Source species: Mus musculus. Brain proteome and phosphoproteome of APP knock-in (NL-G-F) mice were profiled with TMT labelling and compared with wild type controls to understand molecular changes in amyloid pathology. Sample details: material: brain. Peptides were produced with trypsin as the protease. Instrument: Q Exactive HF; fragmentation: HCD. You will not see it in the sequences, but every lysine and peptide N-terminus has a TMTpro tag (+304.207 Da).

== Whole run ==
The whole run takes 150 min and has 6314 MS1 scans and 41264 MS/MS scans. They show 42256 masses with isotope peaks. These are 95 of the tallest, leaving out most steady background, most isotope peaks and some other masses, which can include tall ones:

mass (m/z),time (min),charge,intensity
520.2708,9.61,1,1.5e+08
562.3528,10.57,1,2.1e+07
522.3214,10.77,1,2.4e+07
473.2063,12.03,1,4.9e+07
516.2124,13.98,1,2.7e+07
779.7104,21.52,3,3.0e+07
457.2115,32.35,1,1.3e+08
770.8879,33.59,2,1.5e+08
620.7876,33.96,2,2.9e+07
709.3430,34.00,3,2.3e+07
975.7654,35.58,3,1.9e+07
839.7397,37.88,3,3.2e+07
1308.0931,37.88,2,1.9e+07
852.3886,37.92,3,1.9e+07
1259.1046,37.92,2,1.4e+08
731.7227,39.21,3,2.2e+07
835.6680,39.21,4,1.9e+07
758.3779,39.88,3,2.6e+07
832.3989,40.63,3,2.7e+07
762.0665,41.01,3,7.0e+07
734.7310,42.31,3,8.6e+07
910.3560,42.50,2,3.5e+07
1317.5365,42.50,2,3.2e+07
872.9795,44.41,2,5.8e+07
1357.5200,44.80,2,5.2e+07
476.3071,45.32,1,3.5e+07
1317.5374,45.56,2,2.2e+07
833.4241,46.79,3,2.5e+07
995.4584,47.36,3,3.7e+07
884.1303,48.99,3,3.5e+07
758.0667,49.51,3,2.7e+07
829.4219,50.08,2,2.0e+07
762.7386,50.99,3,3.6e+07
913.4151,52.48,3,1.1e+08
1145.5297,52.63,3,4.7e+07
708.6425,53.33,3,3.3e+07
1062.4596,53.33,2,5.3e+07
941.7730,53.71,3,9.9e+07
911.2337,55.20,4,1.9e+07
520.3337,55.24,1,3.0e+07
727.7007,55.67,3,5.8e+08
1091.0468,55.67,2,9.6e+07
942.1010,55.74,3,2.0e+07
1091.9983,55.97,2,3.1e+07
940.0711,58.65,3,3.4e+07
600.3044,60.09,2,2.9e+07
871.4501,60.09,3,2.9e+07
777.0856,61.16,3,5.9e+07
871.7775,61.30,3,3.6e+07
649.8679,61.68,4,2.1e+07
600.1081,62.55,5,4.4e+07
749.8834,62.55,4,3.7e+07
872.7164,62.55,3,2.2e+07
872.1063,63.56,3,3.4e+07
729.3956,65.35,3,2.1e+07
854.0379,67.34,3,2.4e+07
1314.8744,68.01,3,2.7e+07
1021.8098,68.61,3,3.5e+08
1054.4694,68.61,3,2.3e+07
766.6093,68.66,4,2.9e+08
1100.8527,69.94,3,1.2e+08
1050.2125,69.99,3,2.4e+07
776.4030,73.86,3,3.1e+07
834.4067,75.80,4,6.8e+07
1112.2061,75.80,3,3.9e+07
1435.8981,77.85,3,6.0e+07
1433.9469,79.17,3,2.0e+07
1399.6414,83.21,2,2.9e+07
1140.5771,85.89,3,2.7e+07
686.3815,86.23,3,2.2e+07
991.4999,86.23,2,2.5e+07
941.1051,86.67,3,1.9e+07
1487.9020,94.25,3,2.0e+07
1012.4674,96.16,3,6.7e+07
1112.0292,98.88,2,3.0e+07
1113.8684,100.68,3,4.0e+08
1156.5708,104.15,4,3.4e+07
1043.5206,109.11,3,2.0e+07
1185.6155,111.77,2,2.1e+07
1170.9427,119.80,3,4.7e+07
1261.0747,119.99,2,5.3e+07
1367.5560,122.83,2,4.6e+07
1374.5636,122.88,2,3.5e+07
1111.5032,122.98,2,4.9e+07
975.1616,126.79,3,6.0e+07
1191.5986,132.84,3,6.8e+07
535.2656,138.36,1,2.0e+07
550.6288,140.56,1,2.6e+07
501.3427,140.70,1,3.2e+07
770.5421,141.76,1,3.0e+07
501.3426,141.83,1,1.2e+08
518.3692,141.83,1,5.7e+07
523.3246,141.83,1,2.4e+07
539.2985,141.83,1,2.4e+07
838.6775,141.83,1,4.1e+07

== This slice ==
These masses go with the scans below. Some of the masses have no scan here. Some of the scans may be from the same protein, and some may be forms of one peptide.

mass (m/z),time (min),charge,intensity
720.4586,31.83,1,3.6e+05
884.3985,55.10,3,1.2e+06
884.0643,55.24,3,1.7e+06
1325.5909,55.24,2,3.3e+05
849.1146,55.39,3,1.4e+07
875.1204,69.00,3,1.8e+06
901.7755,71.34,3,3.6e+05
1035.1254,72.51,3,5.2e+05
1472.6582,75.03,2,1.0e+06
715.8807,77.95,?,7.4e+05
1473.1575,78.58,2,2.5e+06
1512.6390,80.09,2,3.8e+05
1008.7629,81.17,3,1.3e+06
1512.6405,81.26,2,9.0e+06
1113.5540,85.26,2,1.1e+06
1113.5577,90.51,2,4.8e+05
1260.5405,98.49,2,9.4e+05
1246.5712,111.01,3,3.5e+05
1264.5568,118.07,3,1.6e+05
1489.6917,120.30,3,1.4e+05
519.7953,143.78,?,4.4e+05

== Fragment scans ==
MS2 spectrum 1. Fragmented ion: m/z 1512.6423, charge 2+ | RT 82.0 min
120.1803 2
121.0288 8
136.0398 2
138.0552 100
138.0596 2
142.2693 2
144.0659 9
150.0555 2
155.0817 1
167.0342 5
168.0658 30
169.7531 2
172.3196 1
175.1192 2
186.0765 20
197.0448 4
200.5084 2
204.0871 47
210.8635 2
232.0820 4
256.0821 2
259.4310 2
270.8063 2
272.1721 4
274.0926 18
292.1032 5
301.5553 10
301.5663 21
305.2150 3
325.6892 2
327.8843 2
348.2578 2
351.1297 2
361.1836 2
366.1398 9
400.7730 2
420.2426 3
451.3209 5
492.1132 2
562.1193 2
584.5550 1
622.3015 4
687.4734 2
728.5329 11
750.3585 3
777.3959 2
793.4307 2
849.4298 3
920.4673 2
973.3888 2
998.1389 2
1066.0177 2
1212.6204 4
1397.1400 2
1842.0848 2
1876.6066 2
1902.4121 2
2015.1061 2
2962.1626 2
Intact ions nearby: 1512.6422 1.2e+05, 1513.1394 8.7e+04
Fragment matches:
y_1: 175.12
intact tag: 305.22
y_3: 361.18
b_1: 420.24
b_3: 622.30
b_4: 750.36
b_5: 849.43
b_6: 920.47
y_11: 1212.62
Proposed peptides: {"DSDQVAQS[+79.9663]DGEES[+79.9663]PAAEEQLLGER": "90%"}
Source protein: Protein transport protein Sec31A (Sec31a, Q3UPL0)

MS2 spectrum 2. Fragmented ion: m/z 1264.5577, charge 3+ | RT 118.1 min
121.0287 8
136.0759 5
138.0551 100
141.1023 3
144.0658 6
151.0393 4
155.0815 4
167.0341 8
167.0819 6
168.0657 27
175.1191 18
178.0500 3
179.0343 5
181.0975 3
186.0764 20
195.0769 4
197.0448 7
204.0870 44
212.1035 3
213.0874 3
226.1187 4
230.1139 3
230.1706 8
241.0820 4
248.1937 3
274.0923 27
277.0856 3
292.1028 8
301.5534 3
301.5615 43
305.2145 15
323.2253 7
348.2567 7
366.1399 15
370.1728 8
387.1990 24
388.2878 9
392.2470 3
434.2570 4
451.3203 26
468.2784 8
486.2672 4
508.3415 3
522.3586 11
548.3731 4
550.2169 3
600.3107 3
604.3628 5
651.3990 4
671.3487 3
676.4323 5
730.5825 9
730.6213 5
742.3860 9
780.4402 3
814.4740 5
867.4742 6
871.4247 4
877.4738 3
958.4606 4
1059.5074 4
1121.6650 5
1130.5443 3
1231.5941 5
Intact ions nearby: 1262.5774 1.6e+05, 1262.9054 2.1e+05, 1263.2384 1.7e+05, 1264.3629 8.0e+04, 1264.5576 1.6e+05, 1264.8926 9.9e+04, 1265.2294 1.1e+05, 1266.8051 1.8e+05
Fragment matches:
y_1: 175.12
intact tag: 305.21
y_3-NH3: 370.17
y_3: 387.20
b_1: 392.25
y_4: 486.27
y_5: 600.31
y_6: 671.35
y_7: 742.39
y_8: 871.42
y_9: 958.46
y_10: 1059.51
y_11: 1130.54
y_12: 1231.59
Proposed peptides: {"SSDASS[+79.9663]ESVQTVSQM[+15.9949]EVQS[+79.9663]LTATSEAANVPDR": "10%", "SSDAS[+79.9663]SESVQTVSQM[+15.9949]EVQS[+79.9663]LTATSEAANVPDR": "5%", "SS[+79.9663]DASSESVQTVSQM[+15.9949]EVQS[+79.9663]LTATSEAANVPDR": "5%", "SSDASSES[+79.9663]VQTVSQM[+15.9949]EVQS[+79.9663]LTATSEAANVPDR": "5%", "none of these": "75%"}
Same sequence; the site is what is uncertain.
Source protein: Oxidation resistance protein 1 (Oxr1, Q4KMM3), if the peptide is right

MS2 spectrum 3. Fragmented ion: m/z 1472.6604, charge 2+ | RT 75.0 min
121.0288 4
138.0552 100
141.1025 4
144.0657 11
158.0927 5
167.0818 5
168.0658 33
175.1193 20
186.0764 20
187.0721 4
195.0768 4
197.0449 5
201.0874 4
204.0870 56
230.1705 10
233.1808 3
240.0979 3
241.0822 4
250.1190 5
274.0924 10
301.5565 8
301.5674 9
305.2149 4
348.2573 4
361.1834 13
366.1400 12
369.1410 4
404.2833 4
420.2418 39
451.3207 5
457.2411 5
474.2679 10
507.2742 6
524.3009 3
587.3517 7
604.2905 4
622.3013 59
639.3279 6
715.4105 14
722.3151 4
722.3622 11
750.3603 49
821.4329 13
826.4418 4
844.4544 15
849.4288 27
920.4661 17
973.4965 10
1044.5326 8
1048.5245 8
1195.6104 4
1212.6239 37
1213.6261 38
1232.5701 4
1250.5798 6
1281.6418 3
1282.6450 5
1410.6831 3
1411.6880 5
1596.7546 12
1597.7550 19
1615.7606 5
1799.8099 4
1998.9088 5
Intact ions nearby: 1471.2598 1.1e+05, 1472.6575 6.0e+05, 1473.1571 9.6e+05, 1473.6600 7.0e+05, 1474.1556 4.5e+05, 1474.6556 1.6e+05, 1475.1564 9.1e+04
Compared with scan 1, the neutral mass is about 79.96 Da lighter. The peaks in common include scan 1's b_1, b_3, b_4, b_5, b_6, y_1, y_3 and y_11.
Fragment matches:
y_1-NH3: 158.09
y_1: 175.12
int GE: 187.07
int AE: 201.09
intact tag: 305.21
y_3: 361.18
b_1: 420.24
y_4-NH3: 457.24
y_4: 474.27
b_2: 507.27
y_5: 587.35
b_3-H2O: 604.29
b_3: 622.30
y_6: 715.41
a_4: 722.36
b_4: 750.36
a_5: 821.43
y_7-H2O: 826.44
y_7: 844.45
b_5: 849.43
b_6: 920.47
y_8: 973.50
y_9: 1044.53
b_7: 1048.52
y_11: 1212.62
y_11+i: 1213.63
b_9-H2O: 1232.57
b_9: 1250.58
y_12-H3PO4: 1281.64
y_12-H3PO4+i: 1282.65
y_13-H3PO4: 1410.68
y_13-H3PO4+i: 1411.69
y_15-H3PO4: 1596.75
y_15-H3PO4+i: 1597.76
Proposed peptides: {"DSDQVAQSDGEES[+79.9663]PAAEEQLLGER": "99%"}
Source protein: Protein transport protein Sec31A (Sec31a, Q3UPL0)

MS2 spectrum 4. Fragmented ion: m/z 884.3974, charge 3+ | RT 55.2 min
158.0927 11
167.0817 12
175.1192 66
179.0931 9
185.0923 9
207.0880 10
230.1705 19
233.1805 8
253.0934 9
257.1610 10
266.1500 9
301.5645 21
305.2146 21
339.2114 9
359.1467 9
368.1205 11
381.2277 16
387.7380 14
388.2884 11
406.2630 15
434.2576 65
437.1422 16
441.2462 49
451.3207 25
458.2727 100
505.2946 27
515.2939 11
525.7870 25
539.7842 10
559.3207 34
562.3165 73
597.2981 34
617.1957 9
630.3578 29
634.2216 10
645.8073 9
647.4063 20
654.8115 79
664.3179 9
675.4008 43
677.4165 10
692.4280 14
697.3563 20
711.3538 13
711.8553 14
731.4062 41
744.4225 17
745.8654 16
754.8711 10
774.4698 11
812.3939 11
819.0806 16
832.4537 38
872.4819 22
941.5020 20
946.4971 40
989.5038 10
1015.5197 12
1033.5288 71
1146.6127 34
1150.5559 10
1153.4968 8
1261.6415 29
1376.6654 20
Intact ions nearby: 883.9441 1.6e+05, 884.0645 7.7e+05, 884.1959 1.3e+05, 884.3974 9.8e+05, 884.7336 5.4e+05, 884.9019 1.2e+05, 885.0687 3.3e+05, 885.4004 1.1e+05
Fragment matches:
y_1-NH3: 158.09
int PS-H2O: 167.08
y_1: 175.12
int PS: 185.09
int HD: 253.09
y_2-NH3: 257.16
intact tag: 305.21
int HDD: 368.12
a_1: 406.26
b_1: 434.26
y_4-NH3: 441.25
y_4: 458.27
b_2: 505.29
y_5: 559.32
b_3: 562.32
y_6: 630.36
a_4: 647.41
b_4: 675.40
y_7: 731.41
b_5-H3PO4: 744.42
y_8: 832.45
b_6-H3PO4: 872.48
y_9: 946.50
y_10-H2O: 1015.52
y_10: 1033.53
y_11: 1146.61
y_12: 1261.64
y_13: 1376.67
Proposed peptides: {"EAGLS[+79.9663]QS[+79.9663]HDDLSNTTATPSVR via the M+1 peak": "99%"}
Source protein: Phospholipid transfer protein C2CD2L (C2cd2l, Q80X80)

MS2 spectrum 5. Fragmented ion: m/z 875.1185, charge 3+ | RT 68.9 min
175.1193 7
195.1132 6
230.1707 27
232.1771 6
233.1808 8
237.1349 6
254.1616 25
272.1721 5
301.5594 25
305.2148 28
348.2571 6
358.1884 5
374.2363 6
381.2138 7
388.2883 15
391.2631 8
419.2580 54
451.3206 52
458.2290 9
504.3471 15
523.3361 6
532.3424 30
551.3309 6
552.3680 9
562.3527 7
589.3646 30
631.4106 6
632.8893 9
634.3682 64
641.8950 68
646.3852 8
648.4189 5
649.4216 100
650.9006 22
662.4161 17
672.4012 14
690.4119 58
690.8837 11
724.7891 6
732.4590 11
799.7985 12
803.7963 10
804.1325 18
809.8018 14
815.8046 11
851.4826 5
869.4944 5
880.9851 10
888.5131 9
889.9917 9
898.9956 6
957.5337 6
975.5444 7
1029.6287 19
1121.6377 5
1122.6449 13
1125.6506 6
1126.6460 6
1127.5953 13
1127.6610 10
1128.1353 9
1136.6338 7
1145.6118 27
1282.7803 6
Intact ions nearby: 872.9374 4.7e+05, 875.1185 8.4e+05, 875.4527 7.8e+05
Fragment matches:
int PR: 254.16
intact tag: 305.21
a_1: 391.26
b_1: 419.26
y_1: 451.32
a_2: 504.35
b_2: 532.34
int PRPSI: 551.33
y_2: 552.37
b_3: 589.36
y_3-H2O: 631.41
y_9-H3PO4^2: 641.90
y_3: 649.42
a_4: 662.42
b_4-H2O: 672.40
b_4: 690.41
y_9^2: 690.88
y_4-H3PO4: 732.46
b_6: 888.51
b_7-H2O: 957.53
b_7: 975.54
y_7-H3PO4: 1029.63
y_7: 1127.60
b_9-H3PO4: 1145.61
y_9-H3PO4: 1282.78
Proposed peptides: {"NLGTPTSST[+79.9663]PRPSIT[+79.9663]PTK": "90%"}
Source protein: Phospholipid transfer protein C2CD2L (C2cd2l, Q80X80)

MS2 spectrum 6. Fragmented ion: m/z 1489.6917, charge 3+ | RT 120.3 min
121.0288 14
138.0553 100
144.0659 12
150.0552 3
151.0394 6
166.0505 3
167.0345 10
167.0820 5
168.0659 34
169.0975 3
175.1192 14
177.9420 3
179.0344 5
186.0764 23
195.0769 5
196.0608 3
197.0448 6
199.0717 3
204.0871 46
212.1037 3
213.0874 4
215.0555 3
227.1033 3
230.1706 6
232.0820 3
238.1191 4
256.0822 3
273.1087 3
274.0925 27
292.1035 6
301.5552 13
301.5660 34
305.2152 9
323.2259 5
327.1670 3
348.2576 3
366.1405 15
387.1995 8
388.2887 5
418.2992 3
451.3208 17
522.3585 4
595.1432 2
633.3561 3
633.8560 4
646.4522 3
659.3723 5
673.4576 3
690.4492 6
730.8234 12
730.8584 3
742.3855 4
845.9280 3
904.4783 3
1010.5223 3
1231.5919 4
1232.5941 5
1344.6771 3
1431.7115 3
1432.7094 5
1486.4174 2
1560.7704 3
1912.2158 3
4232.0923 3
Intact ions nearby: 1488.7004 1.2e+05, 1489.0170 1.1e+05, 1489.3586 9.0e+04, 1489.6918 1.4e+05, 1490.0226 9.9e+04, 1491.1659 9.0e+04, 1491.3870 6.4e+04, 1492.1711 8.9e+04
Fragment matches: -
Proposed peptides: no reliable match

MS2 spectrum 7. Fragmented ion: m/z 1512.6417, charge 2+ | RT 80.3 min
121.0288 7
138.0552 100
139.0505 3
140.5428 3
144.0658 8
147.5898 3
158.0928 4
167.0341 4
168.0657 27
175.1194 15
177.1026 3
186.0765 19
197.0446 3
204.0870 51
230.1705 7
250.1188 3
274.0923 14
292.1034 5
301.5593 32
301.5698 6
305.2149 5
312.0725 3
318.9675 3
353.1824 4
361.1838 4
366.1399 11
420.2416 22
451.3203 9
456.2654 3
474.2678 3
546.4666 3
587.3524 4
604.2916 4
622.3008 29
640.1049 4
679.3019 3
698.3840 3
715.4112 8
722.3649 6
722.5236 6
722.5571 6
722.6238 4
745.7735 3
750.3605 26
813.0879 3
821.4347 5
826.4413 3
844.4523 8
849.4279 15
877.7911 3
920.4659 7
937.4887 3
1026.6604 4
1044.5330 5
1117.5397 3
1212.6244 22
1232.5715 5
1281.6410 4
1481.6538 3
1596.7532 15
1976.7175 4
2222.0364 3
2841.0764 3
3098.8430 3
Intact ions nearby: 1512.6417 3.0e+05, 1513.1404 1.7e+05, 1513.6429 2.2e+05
The same precursor as scan 1, but 2 min earlier. Recurring here: that scan's b_1, b_3, b_4, b_5, b_6, y_1, y_3 and y_11.
Fragment matches:
y_1-NH3: 158.09
y_1: 175.12
intact tag: 305.21
y_3: 361.18
b_1: 420.24
y_4: 474.27
y_5: 587.35
b_3-H2O: 604.29
b_3: 622.30
y_6-NH3: 698.38
y_6: 715.41
a_4: 722.36
b_4: 750.36
a_5: 821.43
y_7-H2O: 826.44
y_7: 844.45
b_5: 849.43
b_6: 920.47
y_9: 1044.53
b_8-H3PO4: 1117.54
y_11: 1212.62
b_9-H3PO4: 1232.57
y_12-H3PO4: 1281.64
y_15-H3PO4: 1596.75
Proposed peptides: {"DSDQVAQS[+79.9663]DGEES[+79.9663]PAAEEQLLGER": "99%"}
Source protein: Protein transport protein Sec31A (Sec31a, Q3UPL0)

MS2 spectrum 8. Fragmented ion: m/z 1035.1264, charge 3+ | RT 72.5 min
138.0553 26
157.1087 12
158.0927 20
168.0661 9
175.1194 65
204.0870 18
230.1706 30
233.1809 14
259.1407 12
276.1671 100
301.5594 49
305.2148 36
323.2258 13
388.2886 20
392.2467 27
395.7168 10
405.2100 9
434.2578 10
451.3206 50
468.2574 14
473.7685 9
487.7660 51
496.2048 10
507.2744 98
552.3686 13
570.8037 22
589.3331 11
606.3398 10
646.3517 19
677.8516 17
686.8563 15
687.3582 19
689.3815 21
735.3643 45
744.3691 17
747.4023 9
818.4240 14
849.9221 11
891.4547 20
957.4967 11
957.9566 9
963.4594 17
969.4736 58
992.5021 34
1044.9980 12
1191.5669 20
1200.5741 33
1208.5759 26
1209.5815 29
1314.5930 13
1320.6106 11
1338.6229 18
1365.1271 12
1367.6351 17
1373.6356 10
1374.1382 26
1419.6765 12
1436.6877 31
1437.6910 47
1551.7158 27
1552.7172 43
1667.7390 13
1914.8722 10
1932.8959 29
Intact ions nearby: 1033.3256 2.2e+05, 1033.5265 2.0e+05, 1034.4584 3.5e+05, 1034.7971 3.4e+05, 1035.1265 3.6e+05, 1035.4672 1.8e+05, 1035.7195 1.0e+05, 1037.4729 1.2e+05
Fragment matches:
y_1-H2O: 157.11
y_1-NH3: 158.09
y_1: 175.12
y_2-NH3: 259.14
y_2: 276.17
intact tag: 305.21
b_1: 392.25
y_3: 405.21
b_6-H3PO4^2: 487.77
b_2: 507.27
y_5: 589.33
y_6: 646.35
b_4-H3PO4: 689.38
y_7: 747.40
b_5-H3PO4: 818.42
y_9: 891.45
y_10: 992.50
y_12: 1208.58
y_12+i: 1209.58
y_14: 1436.69
y_14+i: 1437.69
y_15: 1551.72
y_15+i: 1552.72
Proposed peptides: {"SDIS[+79.9663]ERPS[+79.9663]VDDVESETGSTGALETR via the M+2 peak": "90%", "SDIS[+79.9663]ERPSVDDVES[+79.9663]ETGSTGALETR via the M+2 peak": "10%"}
Same sequence; the site is what is uncertain.
Source protein: Phospholipid transfer protein C2CD2L (C2cd2l, Q80X80)

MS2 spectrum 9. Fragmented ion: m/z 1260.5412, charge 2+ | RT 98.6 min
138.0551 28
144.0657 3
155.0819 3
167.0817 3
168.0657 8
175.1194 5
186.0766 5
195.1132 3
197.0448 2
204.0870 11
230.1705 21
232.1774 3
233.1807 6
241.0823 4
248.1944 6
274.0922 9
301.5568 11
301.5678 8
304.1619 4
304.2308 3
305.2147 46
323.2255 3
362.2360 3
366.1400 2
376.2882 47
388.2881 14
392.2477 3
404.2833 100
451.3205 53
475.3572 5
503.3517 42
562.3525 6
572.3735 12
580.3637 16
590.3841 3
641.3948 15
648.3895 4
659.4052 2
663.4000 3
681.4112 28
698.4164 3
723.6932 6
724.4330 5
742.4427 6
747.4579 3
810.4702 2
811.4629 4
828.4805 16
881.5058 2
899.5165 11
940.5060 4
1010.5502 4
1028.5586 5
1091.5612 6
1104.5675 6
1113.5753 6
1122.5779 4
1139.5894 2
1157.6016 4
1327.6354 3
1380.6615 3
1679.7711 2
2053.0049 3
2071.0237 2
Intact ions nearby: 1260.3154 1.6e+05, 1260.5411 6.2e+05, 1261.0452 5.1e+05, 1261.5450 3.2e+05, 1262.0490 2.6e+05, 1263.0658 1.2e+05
Fragment matches:
intact tag: 305.21
a_1: 376.29
b_1: 404.28
y_1: 451.32
a_2: 475.36
b_2: 503.35
y_2-H2O: 562.35
b_3-H2O: 572.37
y_2: 580.36
b_3: 590.38
b_4-H3PO4: 659.41
y_3-H2O: 663.40
y_3: 681.41
y_4-H2O: 810.47
y_4: 828.48
y_5-H2O: 881.51
y_5: 899.52
y_6-H2O: 1010.55
y_6: 1028.56
y_7-H2O: 1139.59
y_7: 1157.60
Proposed peptides: {"VVSS[+79.9663]T[+79.9663]S[+79.9663]EEEEAFTEK": "80%", "VVS[+79.9663]ST[+79.9663]S[+79.9663]EEEEAFTEK": "15%"}
Same sequence; the site is what is uncertain.
Source protein: Oxidation resistance protein 1 (Oxr1, Q4KMM3)

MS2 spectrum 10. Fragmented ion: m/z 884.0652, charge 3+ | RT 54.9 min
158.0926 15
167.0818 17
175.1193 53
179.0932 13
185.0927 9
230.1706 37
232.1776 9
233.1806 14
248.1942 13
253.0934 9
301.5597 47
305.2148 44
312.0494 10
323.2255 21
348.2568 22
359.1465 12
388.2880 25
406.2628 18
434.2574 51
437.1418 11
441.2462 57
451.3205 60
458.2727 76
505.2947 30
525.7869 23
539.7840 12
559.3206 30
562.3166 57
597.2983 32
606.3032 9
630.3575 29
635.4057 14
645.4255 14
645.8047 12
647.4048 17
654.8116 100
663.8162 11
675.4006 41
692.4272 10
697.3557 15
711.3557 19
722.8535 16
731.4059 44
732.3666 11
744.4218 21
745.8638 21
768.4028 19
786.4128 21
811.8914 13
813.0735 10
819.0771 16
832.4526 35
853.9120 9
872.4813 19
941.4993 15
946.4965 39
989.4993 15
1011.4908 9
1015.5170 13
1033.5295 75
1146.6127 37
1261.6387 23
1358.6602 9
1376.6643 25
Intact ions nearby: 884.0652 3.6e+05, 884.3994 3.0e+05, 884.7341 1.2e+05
Fragment matches:
y_1-NH3: 158.09
int PS-H2O: 167.08
y_1: 175.12
int PS: 185.09
int HD: 253.09
intact tag: 305.21
a_1: 406.26
b_1: 434.26
y_4-NH3: 441.25
y_4: 458.27
b_2: 505.29
y_5: 559.32
b_3: 562.32
y_6: 630.36
a_4: 647.40
b_4: 675.40
y_7: 731.41
b_5-H3PO4: 744.42
y_8: 832.45
b_6-H3PO4: 872.48
y_9: 946.50
y_10-H2O: 1015.52
y_10: 1033.53
y_11: 1146.61
y_12: 1261.64
y_13-H2O: 1358.66
y_13: 1376.66
Proposed peptides: {"EAGLS[+79.9663]QS[+79.9663]HDDLSNTTATPSVR": "99%"}
Source protein: Phospholipid transfer protein C2CD2L (C2cd2l, Q80X80)

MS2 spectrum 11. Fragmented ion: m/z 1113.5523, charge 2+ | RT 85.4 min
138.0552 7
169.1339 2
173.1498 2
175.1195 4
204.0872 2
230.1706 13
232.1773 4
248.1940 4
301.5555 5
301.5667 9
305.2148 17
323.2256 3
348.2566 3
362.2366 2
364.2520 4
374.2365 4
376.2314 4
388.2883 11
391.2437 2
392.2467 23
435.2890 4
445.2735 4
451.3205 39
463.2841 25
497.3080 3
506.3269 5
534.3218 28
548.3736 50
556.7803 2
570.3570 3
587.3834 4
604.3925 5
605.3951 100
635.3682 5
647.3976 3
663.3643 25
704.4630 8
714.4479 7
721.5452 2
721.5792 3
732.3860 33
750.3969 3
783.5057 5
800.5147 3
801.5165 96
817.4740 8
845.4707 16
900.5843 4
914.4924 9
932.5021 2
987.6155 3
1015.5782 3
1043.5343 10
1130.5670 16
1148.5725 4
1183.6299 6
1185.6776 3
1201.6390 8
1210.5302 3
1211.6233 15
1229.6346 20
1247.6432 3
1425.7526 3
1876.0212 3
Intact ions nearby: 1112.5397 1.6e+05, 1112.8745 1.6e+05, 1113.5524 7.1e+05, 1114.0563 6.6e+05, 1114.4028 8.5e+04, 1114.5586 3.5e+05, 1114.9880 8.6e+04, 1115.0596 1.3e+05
Fragment matches:
intact tag: 305.21
a_1: 364.25
b_1: 392.25
a_2: 435.29
b_2-H2O: 445.27
y_1: 451.32
b_2: 463.28
a_3: 506.33
b_3: 534.32
y_2: 548.37
y_3-H2O: 587.38
y_3: 605.40
a_4: 635.37
b_4: 663.36
y_4: 704.46
b_5-H3PO4: 732.39
y_5: 801.52
b_6-H3PO4: 845.47
y_6: 900.58
b_7-H3PO4: 932.50
y_9-H3PO4: 1185.68
Proposed peptides: {"SAAES[+79.9663]ISES[+79.9663]VPVGPK": "45%", "SAAES[+79.9663]IS[+79.9663]ESVPVGPK": "35%", "SAAESIS[+79.9663]ES[+79.9663]VPVGPK": "15%"}
Same sequence; the site is what is uncertain.
Source protein: Ubiquitin carboxyl-terminal hydrolase 5 (Usp5, P56399)

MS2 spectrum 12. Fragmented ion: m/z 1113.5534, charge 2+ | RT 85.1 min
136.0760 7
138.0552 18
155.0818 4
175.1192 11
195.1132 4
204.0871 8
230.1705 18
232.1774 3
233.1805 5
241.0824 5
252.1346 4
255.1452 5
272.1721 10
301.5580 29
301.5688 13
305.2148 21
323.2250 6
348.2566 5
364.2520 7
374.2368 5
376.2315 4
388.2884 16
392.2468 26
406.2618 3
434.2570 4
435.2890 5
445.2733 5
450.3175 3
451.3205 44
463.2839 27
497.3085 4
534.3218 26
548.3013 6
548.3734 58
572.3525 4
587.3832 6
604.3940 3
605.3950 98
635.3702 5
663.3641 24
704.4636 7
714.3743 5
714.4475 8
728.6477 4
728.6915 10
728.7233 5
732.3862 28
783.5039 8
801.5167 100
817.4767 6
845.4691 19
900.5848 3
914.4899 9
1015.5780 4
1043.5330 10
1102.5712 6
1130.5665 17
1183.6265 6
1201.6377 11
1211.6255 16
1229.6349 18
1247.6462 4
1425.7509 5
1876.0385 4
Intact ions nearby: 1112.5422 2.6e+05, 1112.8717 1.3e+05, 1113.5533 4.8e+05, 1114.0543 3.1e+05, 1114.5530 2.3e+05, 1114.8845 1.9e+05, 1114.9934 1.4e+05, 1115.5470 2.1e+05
Fragment matches:
int GP: 155.08
intact tag: 305.21
a_1: 364.25
b_1: 392.25
a_2: 435.29
b_2-H2O: 445.27
y_1: 451.32
b_2: 463.28
b_3: 534.32
y_2: 548.37
y_3-H2O: 587.38
y_3: 605.40
a_4: 635.37
b_4: 663.36
y_4: 704.46
b_5-H3PO4: 732.39
y_5: 801.52
b_6-H3PO4: 845.47
y_6: 900.58
Proposed peptides: {"SAAES[+79.9663]ISES[+79.9663]VPVGPK": "45%", "SAAES[+79.9663]IS[+79.9663]ESVPVGPK": "45%", "SAAESIS[+79.9663]ES[+79.9663]VPVGPK": "5%"}
Same sequence; the site is what is uncertain.
Source protein: Ubiquitin carboxyl-terminal hydrolase 5 (Usp5, P56399)

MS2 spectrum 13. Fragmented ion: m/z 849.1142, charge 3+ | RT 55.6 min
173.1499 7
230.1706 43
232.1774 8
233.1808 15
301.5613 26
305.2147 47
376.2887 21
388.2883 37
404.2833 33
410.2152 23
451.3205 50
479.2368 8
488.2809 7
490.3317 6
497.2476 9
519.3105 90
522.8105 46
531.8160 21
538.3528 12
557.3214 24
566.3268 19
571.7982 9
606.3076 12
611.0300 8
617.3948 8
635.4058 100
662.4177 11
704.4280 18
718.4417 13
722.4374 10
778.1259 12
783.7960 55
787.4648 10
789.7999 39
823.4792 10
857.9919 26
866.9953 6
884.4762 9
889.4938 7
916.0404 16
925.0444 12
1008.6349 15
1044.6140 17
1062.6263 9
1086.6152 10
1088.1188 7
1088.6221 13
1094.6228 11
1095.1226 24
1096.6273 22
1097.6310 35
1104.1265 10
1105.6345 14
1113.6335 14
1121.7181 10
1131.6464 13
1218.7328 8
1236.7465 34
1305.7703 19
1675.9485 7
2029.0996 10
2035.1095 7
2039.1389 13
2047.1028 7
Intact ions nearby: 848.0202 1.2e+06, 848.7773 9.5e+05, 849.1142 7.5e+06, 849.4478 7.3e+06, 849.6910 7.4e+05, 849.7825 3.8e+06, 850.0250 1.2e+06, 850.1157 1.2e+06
Fragment matches:
intact tag: 305.21
a_1: 376.29
b_1: 404.28
y_1: 451.32
int GK: 490.33
b_2: 519.31
y_7-H3PO4^2: 522.81
y_2: 538.35
y_7^2: 571.80
y_8-H3PO4^2: 606.31
y_3-H2O: 617.39
y_3: 635.41
y_4-H3PO4: 704.43
int DGKL: 718.44
b_10-H3PO4^2: 823.48
b_4: 1008.63
y_7-H3PO4: 1044.61
b_5: 1121.72
b_6-H2O: 1218.73
b_6: 1236.75
b_7-H3PO4: 1305.77
Proposed peptides: {"VDGKLDS[+79.9663]PSRS[+79.9663]PSK": "80%", "VDGKLDS[+79.9663]PS[+79.9663]RSPSK": "20%"}
Same sequence; the site is what is uncertain.
Source protein: Phospholipid transfer protein C2CD2L (C2cd2l, Q80X80)

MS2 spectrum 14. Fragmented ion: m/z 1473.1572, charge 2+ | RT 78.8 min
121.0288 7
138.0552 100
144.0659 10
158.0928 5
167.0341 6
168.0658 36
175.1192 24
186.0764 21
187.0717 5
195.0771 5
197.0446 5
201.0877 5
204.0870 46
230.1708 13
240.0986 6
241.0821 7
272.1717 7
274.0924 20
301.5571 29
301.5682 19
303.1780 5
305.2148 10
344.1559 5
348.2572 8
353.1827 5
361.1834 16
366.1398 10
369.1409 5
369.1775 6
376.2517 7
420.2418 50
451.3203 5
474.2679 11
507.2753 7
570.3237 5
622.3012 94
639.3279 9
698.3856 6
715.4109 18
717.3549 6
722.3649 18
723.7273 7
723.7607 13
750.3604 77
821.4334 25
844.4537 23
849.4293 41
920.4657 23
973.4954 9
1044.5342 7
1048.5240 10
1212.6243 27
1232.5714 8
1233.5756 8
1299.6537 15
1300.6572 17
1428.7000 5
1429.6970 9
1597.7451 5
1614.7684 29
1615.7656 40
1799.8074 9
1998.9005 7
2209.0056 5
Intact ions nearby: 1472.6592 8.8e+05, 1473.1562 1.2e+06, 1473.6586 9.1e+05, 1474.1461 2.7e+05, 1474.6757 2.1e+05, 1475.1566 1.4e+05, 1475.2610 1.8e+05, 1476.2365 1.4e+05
Fragment matches:
y_1-NH3: 158.09
y_1: 175.12
int GE: 187.07
int AE: 201.09
intact tag: 305.21
y_3-NH3: 344.16
y_3: 361.18
int PAAE: 369.18
b_1: 420.24
y_4: 474.27
b_2: 507.28
y_5-NH3: 570.32
b_3: 622.30
y_6-NH3: 698.39
y_6: 715.41
a_4: 722.36
b_4: 750.36
a_5: 821.43
y_7: 844.45
b_5: 849.43
b_6: 920.47
y_8: 973.50
y_9: 1044.53
b_7: 1048.52
y_11: 1212.62
b_9-H3PO4: 1232.57
b_9-H3PO4+i: 1233.58
y_12: 1299.65
y_12+i: 1300.66
y_13: 1428.70
y_13+i: 1429.70
y_15-NH3: 1597.75
y_15: 1614.77
y_15+i: 1615.77
Proposed peptides: {"DSDQVAQS[+79.9663]DGEESPAAEEQLLGER via the M+1 peak": "99%"}
Source protein: Protein transport protein Sec31A (Sec31a, Q3UPL0)

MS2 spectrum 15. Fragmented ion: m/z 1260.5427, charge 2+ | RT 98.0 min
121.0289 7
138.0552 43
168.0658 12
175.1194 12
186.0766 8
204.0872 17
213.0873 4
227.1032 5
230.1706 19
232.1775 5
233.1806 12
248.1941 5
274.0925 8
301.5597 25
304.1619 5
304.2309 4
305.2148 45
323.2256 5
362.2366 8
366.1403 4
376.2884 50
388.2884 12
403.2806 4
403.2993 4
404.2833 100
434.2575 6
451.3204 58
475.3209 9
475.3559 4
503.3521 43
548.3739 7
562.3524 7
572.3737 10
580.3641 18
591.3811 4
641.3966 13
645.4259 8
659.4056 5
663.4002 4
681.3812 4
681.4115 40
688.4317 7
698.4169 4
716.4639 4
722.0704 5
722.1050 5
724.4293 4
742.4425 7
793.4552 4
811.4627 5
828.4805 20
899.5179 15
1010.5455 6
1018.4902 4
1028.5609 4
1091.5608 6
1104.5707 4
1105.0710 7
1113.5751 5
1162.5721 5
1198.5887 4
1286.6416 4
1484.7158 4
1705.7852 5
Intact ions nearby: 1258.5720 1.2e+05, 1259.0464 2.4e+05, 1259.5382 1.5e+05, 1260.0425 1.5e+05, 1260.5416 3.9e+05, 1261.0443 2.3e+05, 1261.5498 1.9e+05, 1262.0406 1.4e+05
Fragment matches:
intact tag: 305.21
a_1: 376.29
b_1: 404.28
y_1: 451.32
a_2: 475.36
b_2: 503.35
y_2-H2O: 562.35
b_3-H3PO4: 572.37
y_2: 580.36
b_4-H3PO4: 659.41
y_3-H2O: 663.40
y_3: 681.41
y_4: 828.48
y_5: 899.52
y_6-H2O: 1010.55
y_6: 1028.56
y_8: 1286.64
y_10-H3PO4: 1484.72
Proposed peptides: {"VVS[+79.9663]ST[+79.9663]S[+79.9663]EEEEAFTEK": "65%", "VVSS[+79.9663]T[+79.9663]S[+79.9663]EEEEAFTEK": "30%"}
Same sequence; the site is what is uncertain.
Source protein: Oxidation resistance protein 1 (Oxr1, Q4KMM3)

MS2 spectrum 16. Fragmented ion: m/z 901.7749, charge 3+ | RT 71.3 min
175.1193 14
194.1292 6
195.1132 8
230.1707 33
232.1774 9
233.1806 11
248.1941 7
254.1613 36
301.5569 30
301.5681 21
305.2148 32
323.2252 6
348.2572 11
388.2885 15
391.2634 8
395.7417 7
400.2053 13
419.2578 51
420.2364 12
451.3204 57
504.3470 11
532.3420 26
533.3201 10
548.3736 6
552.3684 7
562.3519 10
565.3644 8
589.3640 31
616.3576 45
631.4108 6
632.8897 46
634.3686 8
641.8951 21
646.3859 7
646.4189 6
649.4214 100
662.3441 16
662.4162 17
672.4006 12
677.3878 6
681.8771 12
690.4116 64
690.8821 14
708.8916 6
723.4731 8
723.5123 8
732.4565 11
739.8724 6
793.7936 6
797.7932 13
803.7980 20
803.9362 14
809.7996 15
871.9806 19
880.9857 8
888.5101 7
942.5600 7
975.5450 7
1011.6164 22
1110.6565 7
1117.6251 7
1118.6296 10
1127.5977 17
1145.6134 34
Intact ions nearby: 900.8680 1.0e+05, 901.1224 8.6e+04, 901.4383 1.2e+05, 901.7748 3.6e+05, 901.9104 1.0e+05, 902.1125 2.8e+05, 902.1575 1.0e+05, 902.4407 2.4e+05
Relative to scan 5, the neutral mass is about 79.97 Da heavier. Recurring here: that scan's b_4, b_6, b_7, y_1, y_2, y_3, y_7 and y_9^2.
Fragment matches:
int PR: 254.16
intact tag: 305.21
a_1: 391.26
b_1: 419.26
y_1: 451.32
a_2: 504.35
b_2: 532.34
y_2: 552.37
b_3: 589.36
y_3-H2O: 631.41
y_9-H3PO4^2: 641.90
y_3: 649.42
a_4: 662.42
b_4-H2O: 672.40
y_9-H2O^2: 681.88
b_4: 690.41
y_9^2: 690.88
y_4-H3PO4: 732.46
b_11-H3PO4^2: 739.87
b_6: 888.51
b_7: 975.55
y_7: 1127.60
Proposed peptides: {"NLGTPTSS[+79.9663]T[+79.9663]PRPSIT[+79.9663]PTK": "75%", "NLGTPTS[+79.9663]ST[+79.9663]PRPSIT[+79.9663]PTK": "15%"}
Same sequence; the site is what is uncertain.
Source protein: Phospholipid transfer protein C2CD2L (C2cd2l, Q80X80)

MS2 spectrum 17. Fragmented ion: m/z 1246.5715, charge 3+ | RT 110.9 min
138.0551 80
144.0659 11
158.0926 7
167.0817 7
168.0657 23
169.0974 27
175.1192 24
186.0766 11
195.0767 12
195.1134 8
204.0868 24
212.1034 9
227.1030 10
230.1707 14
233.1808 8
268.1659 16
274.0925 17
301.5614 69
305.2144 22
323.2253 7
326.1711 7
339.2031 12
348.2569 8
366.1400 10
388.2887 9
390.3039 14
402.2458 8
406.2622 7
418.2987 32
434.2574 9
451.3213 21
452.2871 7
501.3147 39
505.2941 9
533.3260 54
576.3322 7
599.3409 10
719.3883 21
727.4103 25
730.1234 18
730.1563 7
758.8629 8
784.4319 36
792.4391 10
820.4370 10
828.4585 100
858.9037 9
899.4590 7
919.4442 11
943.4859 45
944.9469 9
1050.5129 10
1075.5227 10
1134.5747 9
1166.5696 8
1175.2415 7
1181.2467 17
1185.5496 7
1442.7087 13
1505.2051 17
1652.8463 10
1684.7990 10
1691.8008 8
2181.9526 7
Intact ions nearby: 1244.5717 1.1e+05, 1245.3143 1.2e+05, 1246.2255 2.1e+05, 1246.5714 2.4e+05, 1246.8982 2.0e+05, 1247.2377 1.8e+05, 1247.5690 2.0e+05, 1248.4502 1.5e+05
Fragment matches:
y_1-NH3: 158.09
y_1: 175.12
intact tag: 305.21
int PEV: 326.17
a_1: 390.30
y_3: 402.25
b_1: 418.30
y_4: 501.31
b_2: 533.33
b_4: 719.39
y_6: 727.41
a_5: 792.44
b_5: 820.44
y_7: 828.46
y_8: 943.49
b_8-H3PO4: 1075.52
y_21^2: 1134.57
y_13: 1442.71
y_15: 1652.85
Proposed peptides: {"LDGETAS[+79.9663]DS[+79.9663]ESRAETAPLPTSVDDTPEVLNR via the M+1 peak": "55%", "LDGETAS[+79.9663]DSESRAET[+79.9663]APLPTSVDDTPEVLNR via the M+1 peak": "15%", "LDGETAS[+79.9663]DSES[+79.9663]RAETAPLPTSVDDTPEVLNR via the M+1 peak": "15%", "none of these": "15%"}
Same sequence; the site is what is uncertain.
Source protein: Phosphatidate cytidylyltransferase 2 (Cds2, Q99L43)

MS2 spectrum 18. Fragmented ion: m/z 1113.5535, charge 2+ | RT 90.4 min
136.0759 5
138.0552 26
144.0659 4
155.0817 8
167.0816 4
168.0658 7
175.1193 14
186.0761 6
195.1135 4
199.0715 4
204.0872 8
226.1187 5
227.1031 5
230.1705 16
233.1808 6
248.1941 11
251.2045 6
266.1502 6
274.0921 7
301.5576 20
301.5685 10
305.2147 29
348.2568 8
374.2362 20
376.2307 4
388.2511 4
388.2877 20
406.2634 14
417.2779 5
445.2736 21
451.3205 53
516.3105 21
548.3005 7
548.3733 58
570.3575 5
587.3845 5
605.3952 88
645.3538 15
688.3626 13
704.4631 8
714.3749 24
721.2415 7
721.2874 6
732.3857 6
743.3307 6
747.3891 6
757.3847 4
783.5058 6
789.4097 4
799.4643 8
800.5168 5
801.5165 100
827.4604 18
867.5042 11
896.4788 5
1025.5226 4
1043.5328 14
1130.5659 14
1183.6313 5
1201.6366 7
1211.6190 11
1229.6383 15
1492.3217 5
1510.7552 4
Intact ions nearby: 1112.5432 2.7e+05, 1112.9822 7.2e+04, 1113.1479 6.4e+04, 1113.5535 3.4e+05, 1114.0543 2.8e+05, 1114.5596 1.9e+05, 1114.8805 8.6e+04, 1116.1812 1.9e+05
Fragment matches:
int GP: 155.08
intact tag: 305.21
b_2-H3PO4: 445.27
y_1: 451.32
b_3-H3PO4: 516.31
y_2: 548.37
y_3-H2O: 587.38
y_3: 605.40
b_4-H3PO4: 645.35
y_4: 704.46
b_5-H3PO4: 732.39
b_4: 743.33
y_5: 801.52
Proposed peptides: {"S[+79.9663]AAESIS[+79.9663]ESVPVGPK": "65%", "S[+79.9663]AAESISES[+79.9663]VPVGPK": "30%"}
Same sequence; the site is what is uncertain.
Source protein: Ubiquitin carboxyl-terminal hydrolase 5 (Usp5, P56399)

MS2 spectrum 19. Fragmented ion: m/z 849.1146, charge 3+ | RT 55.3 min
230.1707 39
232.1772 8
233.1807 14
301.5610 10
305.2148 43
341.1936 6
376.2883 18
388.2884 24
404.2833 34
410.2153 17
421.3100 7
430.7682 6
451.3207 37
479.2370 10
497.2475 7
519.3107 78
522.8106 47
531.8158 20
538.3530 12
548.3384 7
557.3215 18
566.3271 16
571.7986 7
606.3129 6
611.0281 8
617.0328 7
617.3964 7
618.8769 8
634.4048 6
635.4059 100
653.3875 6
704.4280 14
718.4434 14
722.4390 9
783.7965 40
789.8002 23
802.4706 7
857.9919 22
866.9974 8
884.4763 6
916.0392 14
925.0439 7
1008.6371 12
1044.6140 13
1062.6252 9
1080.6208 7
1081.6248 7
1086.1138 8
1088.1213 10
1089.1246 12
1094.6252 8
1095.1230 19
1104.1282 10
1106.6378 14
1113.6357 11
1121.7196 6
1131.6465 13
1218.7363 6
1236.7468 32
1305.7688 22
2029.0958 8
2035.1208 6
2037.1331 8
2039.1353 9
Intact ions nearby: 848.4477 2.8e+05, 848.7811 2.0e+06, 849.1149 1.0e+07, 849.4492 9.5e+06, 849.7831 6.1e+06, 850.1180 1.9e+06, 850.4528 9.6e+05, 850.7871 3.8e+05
Fragment matches:
intact tag: 305.21
int PSR: 341.19
a_1: 376.29
b_1: 404.28
y_5-H3PO4^2: 430.77
y_1: 451.32
b_2: 519.31
y_7-H3PO4^2: 522.81
y_2: 538.35
a_3: 548.34
y_7^2: 571.80
y_8-H3PO4^2: 606.31
y_3-H2O: 617.40
b_6^2: 618.88
y_3: 635.41
b_7-H3PO4^2: 653.39
y_4-H3PO4: 704.43
int DGKL: 718.44
b_4: 1008.64
y_7-H3PO4: 1044.61
b_5: 1121.72
b_6-H2O: 1218.74
b_6: 1236.75
b_7-H3PO4: 1305.77
Proposed peptides: {"VDGKLDS[+79.9663]PSRS[+79.9663]PSK": "70%", "VDGKLDS[+79.9663]PS[+79.9663]RSPSK": "30%"}
Same sequence; the site is what is uncertain.
Source protein: Phospholipid transfer protein C2CD2L (C2cd2l, Q80X80)

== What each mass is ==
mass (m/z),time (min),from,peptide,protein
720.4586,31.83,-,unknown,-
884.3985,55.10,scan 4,EAGLS[+79.9663]QS[+79.9663]HDDLSNTTATPSVR via the M+1 peak,C2cd2l
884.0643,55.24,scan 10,EAGLS[+79.9663]QS[+79.9663]HDDLSNTTATPSVR,C2cd2l
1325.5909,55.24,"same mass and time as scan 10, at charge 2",EAGLS[+79.9663]QS[+79.9663]HDDLSNTTATPSVR,C2cd2l
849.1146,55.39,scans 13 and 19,VDGKLDS[+79.9663]PSRS[+79.9663]PSK (site uncertain),C2cd2l
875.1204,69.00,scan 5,NLGTPTSST[+79.9663]PRPSIT[+79.9663]PTK,C2cd2l
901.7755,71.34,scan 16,NLGTPTSS[+79.9663]T[+79.9663]PRPSIT[+79.9663]PTK (site uncertain),C2cd2l
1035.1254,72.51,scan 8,SDIS[+79.9663]ERPS[+79.9663]VDDVESETGSTGALETR via the M+2 peak (site uncertain),C2cd2l
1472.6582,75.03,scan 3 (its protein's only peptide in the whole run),DSDQVAQSDGEES[+79.9663]PAAEEQLLGER,Sec31a (rests on one peptide)
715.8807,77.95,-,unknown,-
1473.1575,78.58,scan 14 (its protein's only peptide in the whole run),DSDQVAQS[+79.9663]DGEESPAAEEQLLGER via the M+1 peak,Sec31a (rests on one peptide)
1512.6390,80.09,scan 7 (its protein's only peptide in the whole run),DSDQVAQS[+79.9663]DGEES[+79.9663]PAAEEQLLGER,Sec31a (rests on one peptide)
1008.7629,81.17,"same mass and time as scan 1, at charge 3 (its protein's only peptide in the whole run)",DSDQVAQS[+79.9663]DGEES[+79.9663]PAAEEQLLGER,Sec31a (rests on one peptide)
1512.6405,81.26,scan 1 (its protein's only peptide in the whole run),DSDQVAQS[+79.9663]DGEES[+79.9663]PAAEEQLLGER,Sec31a (rests on one peptide)
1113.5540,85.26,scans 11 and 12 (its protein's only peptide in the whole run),SAAES[+79.9663]ISES[+79.9663]VPVGPK (site uncertain),Usp5 (rests on one peptide)
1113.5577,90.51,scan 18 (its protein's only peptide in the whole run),S[+79.9663]AAESIS[+79.9663]ESVPVGPK (site uncertain),Usp5 (rests on one peptide)
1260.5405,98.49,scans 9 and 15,VVSS[+79.9663]T[+79.9663]S[+79.9663]EEEEAFTEK (site uncertain),Oxr1
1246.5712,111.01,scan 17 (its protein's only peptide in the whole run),LDGETAS[+79.9663]DS[+79.9663]ESRAETAPLPTSVDDTPEVLNR via the M+1 peak (site uncertain),Cds2 (rests on one peptide)
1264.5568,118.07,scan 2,SSDASS[+79.9663]ESVQTVSQM[+15.9949]EVQS[+79.9663]LTATSEAANVPDR (only a guess),"Oxr1, if the peptide is right"
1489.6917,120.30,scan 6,unknown,-
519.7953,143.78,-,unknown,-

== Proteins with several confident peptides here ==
- Scans 4, 5, 8, 10, 13, 16 and 19: 4 peptides of Phospholipid transfer protein C2CD2L (C2cd2l, Q80X80). These scans cover residues 414-431, 458-471, 606-630 and 656-676 of its 706 residues.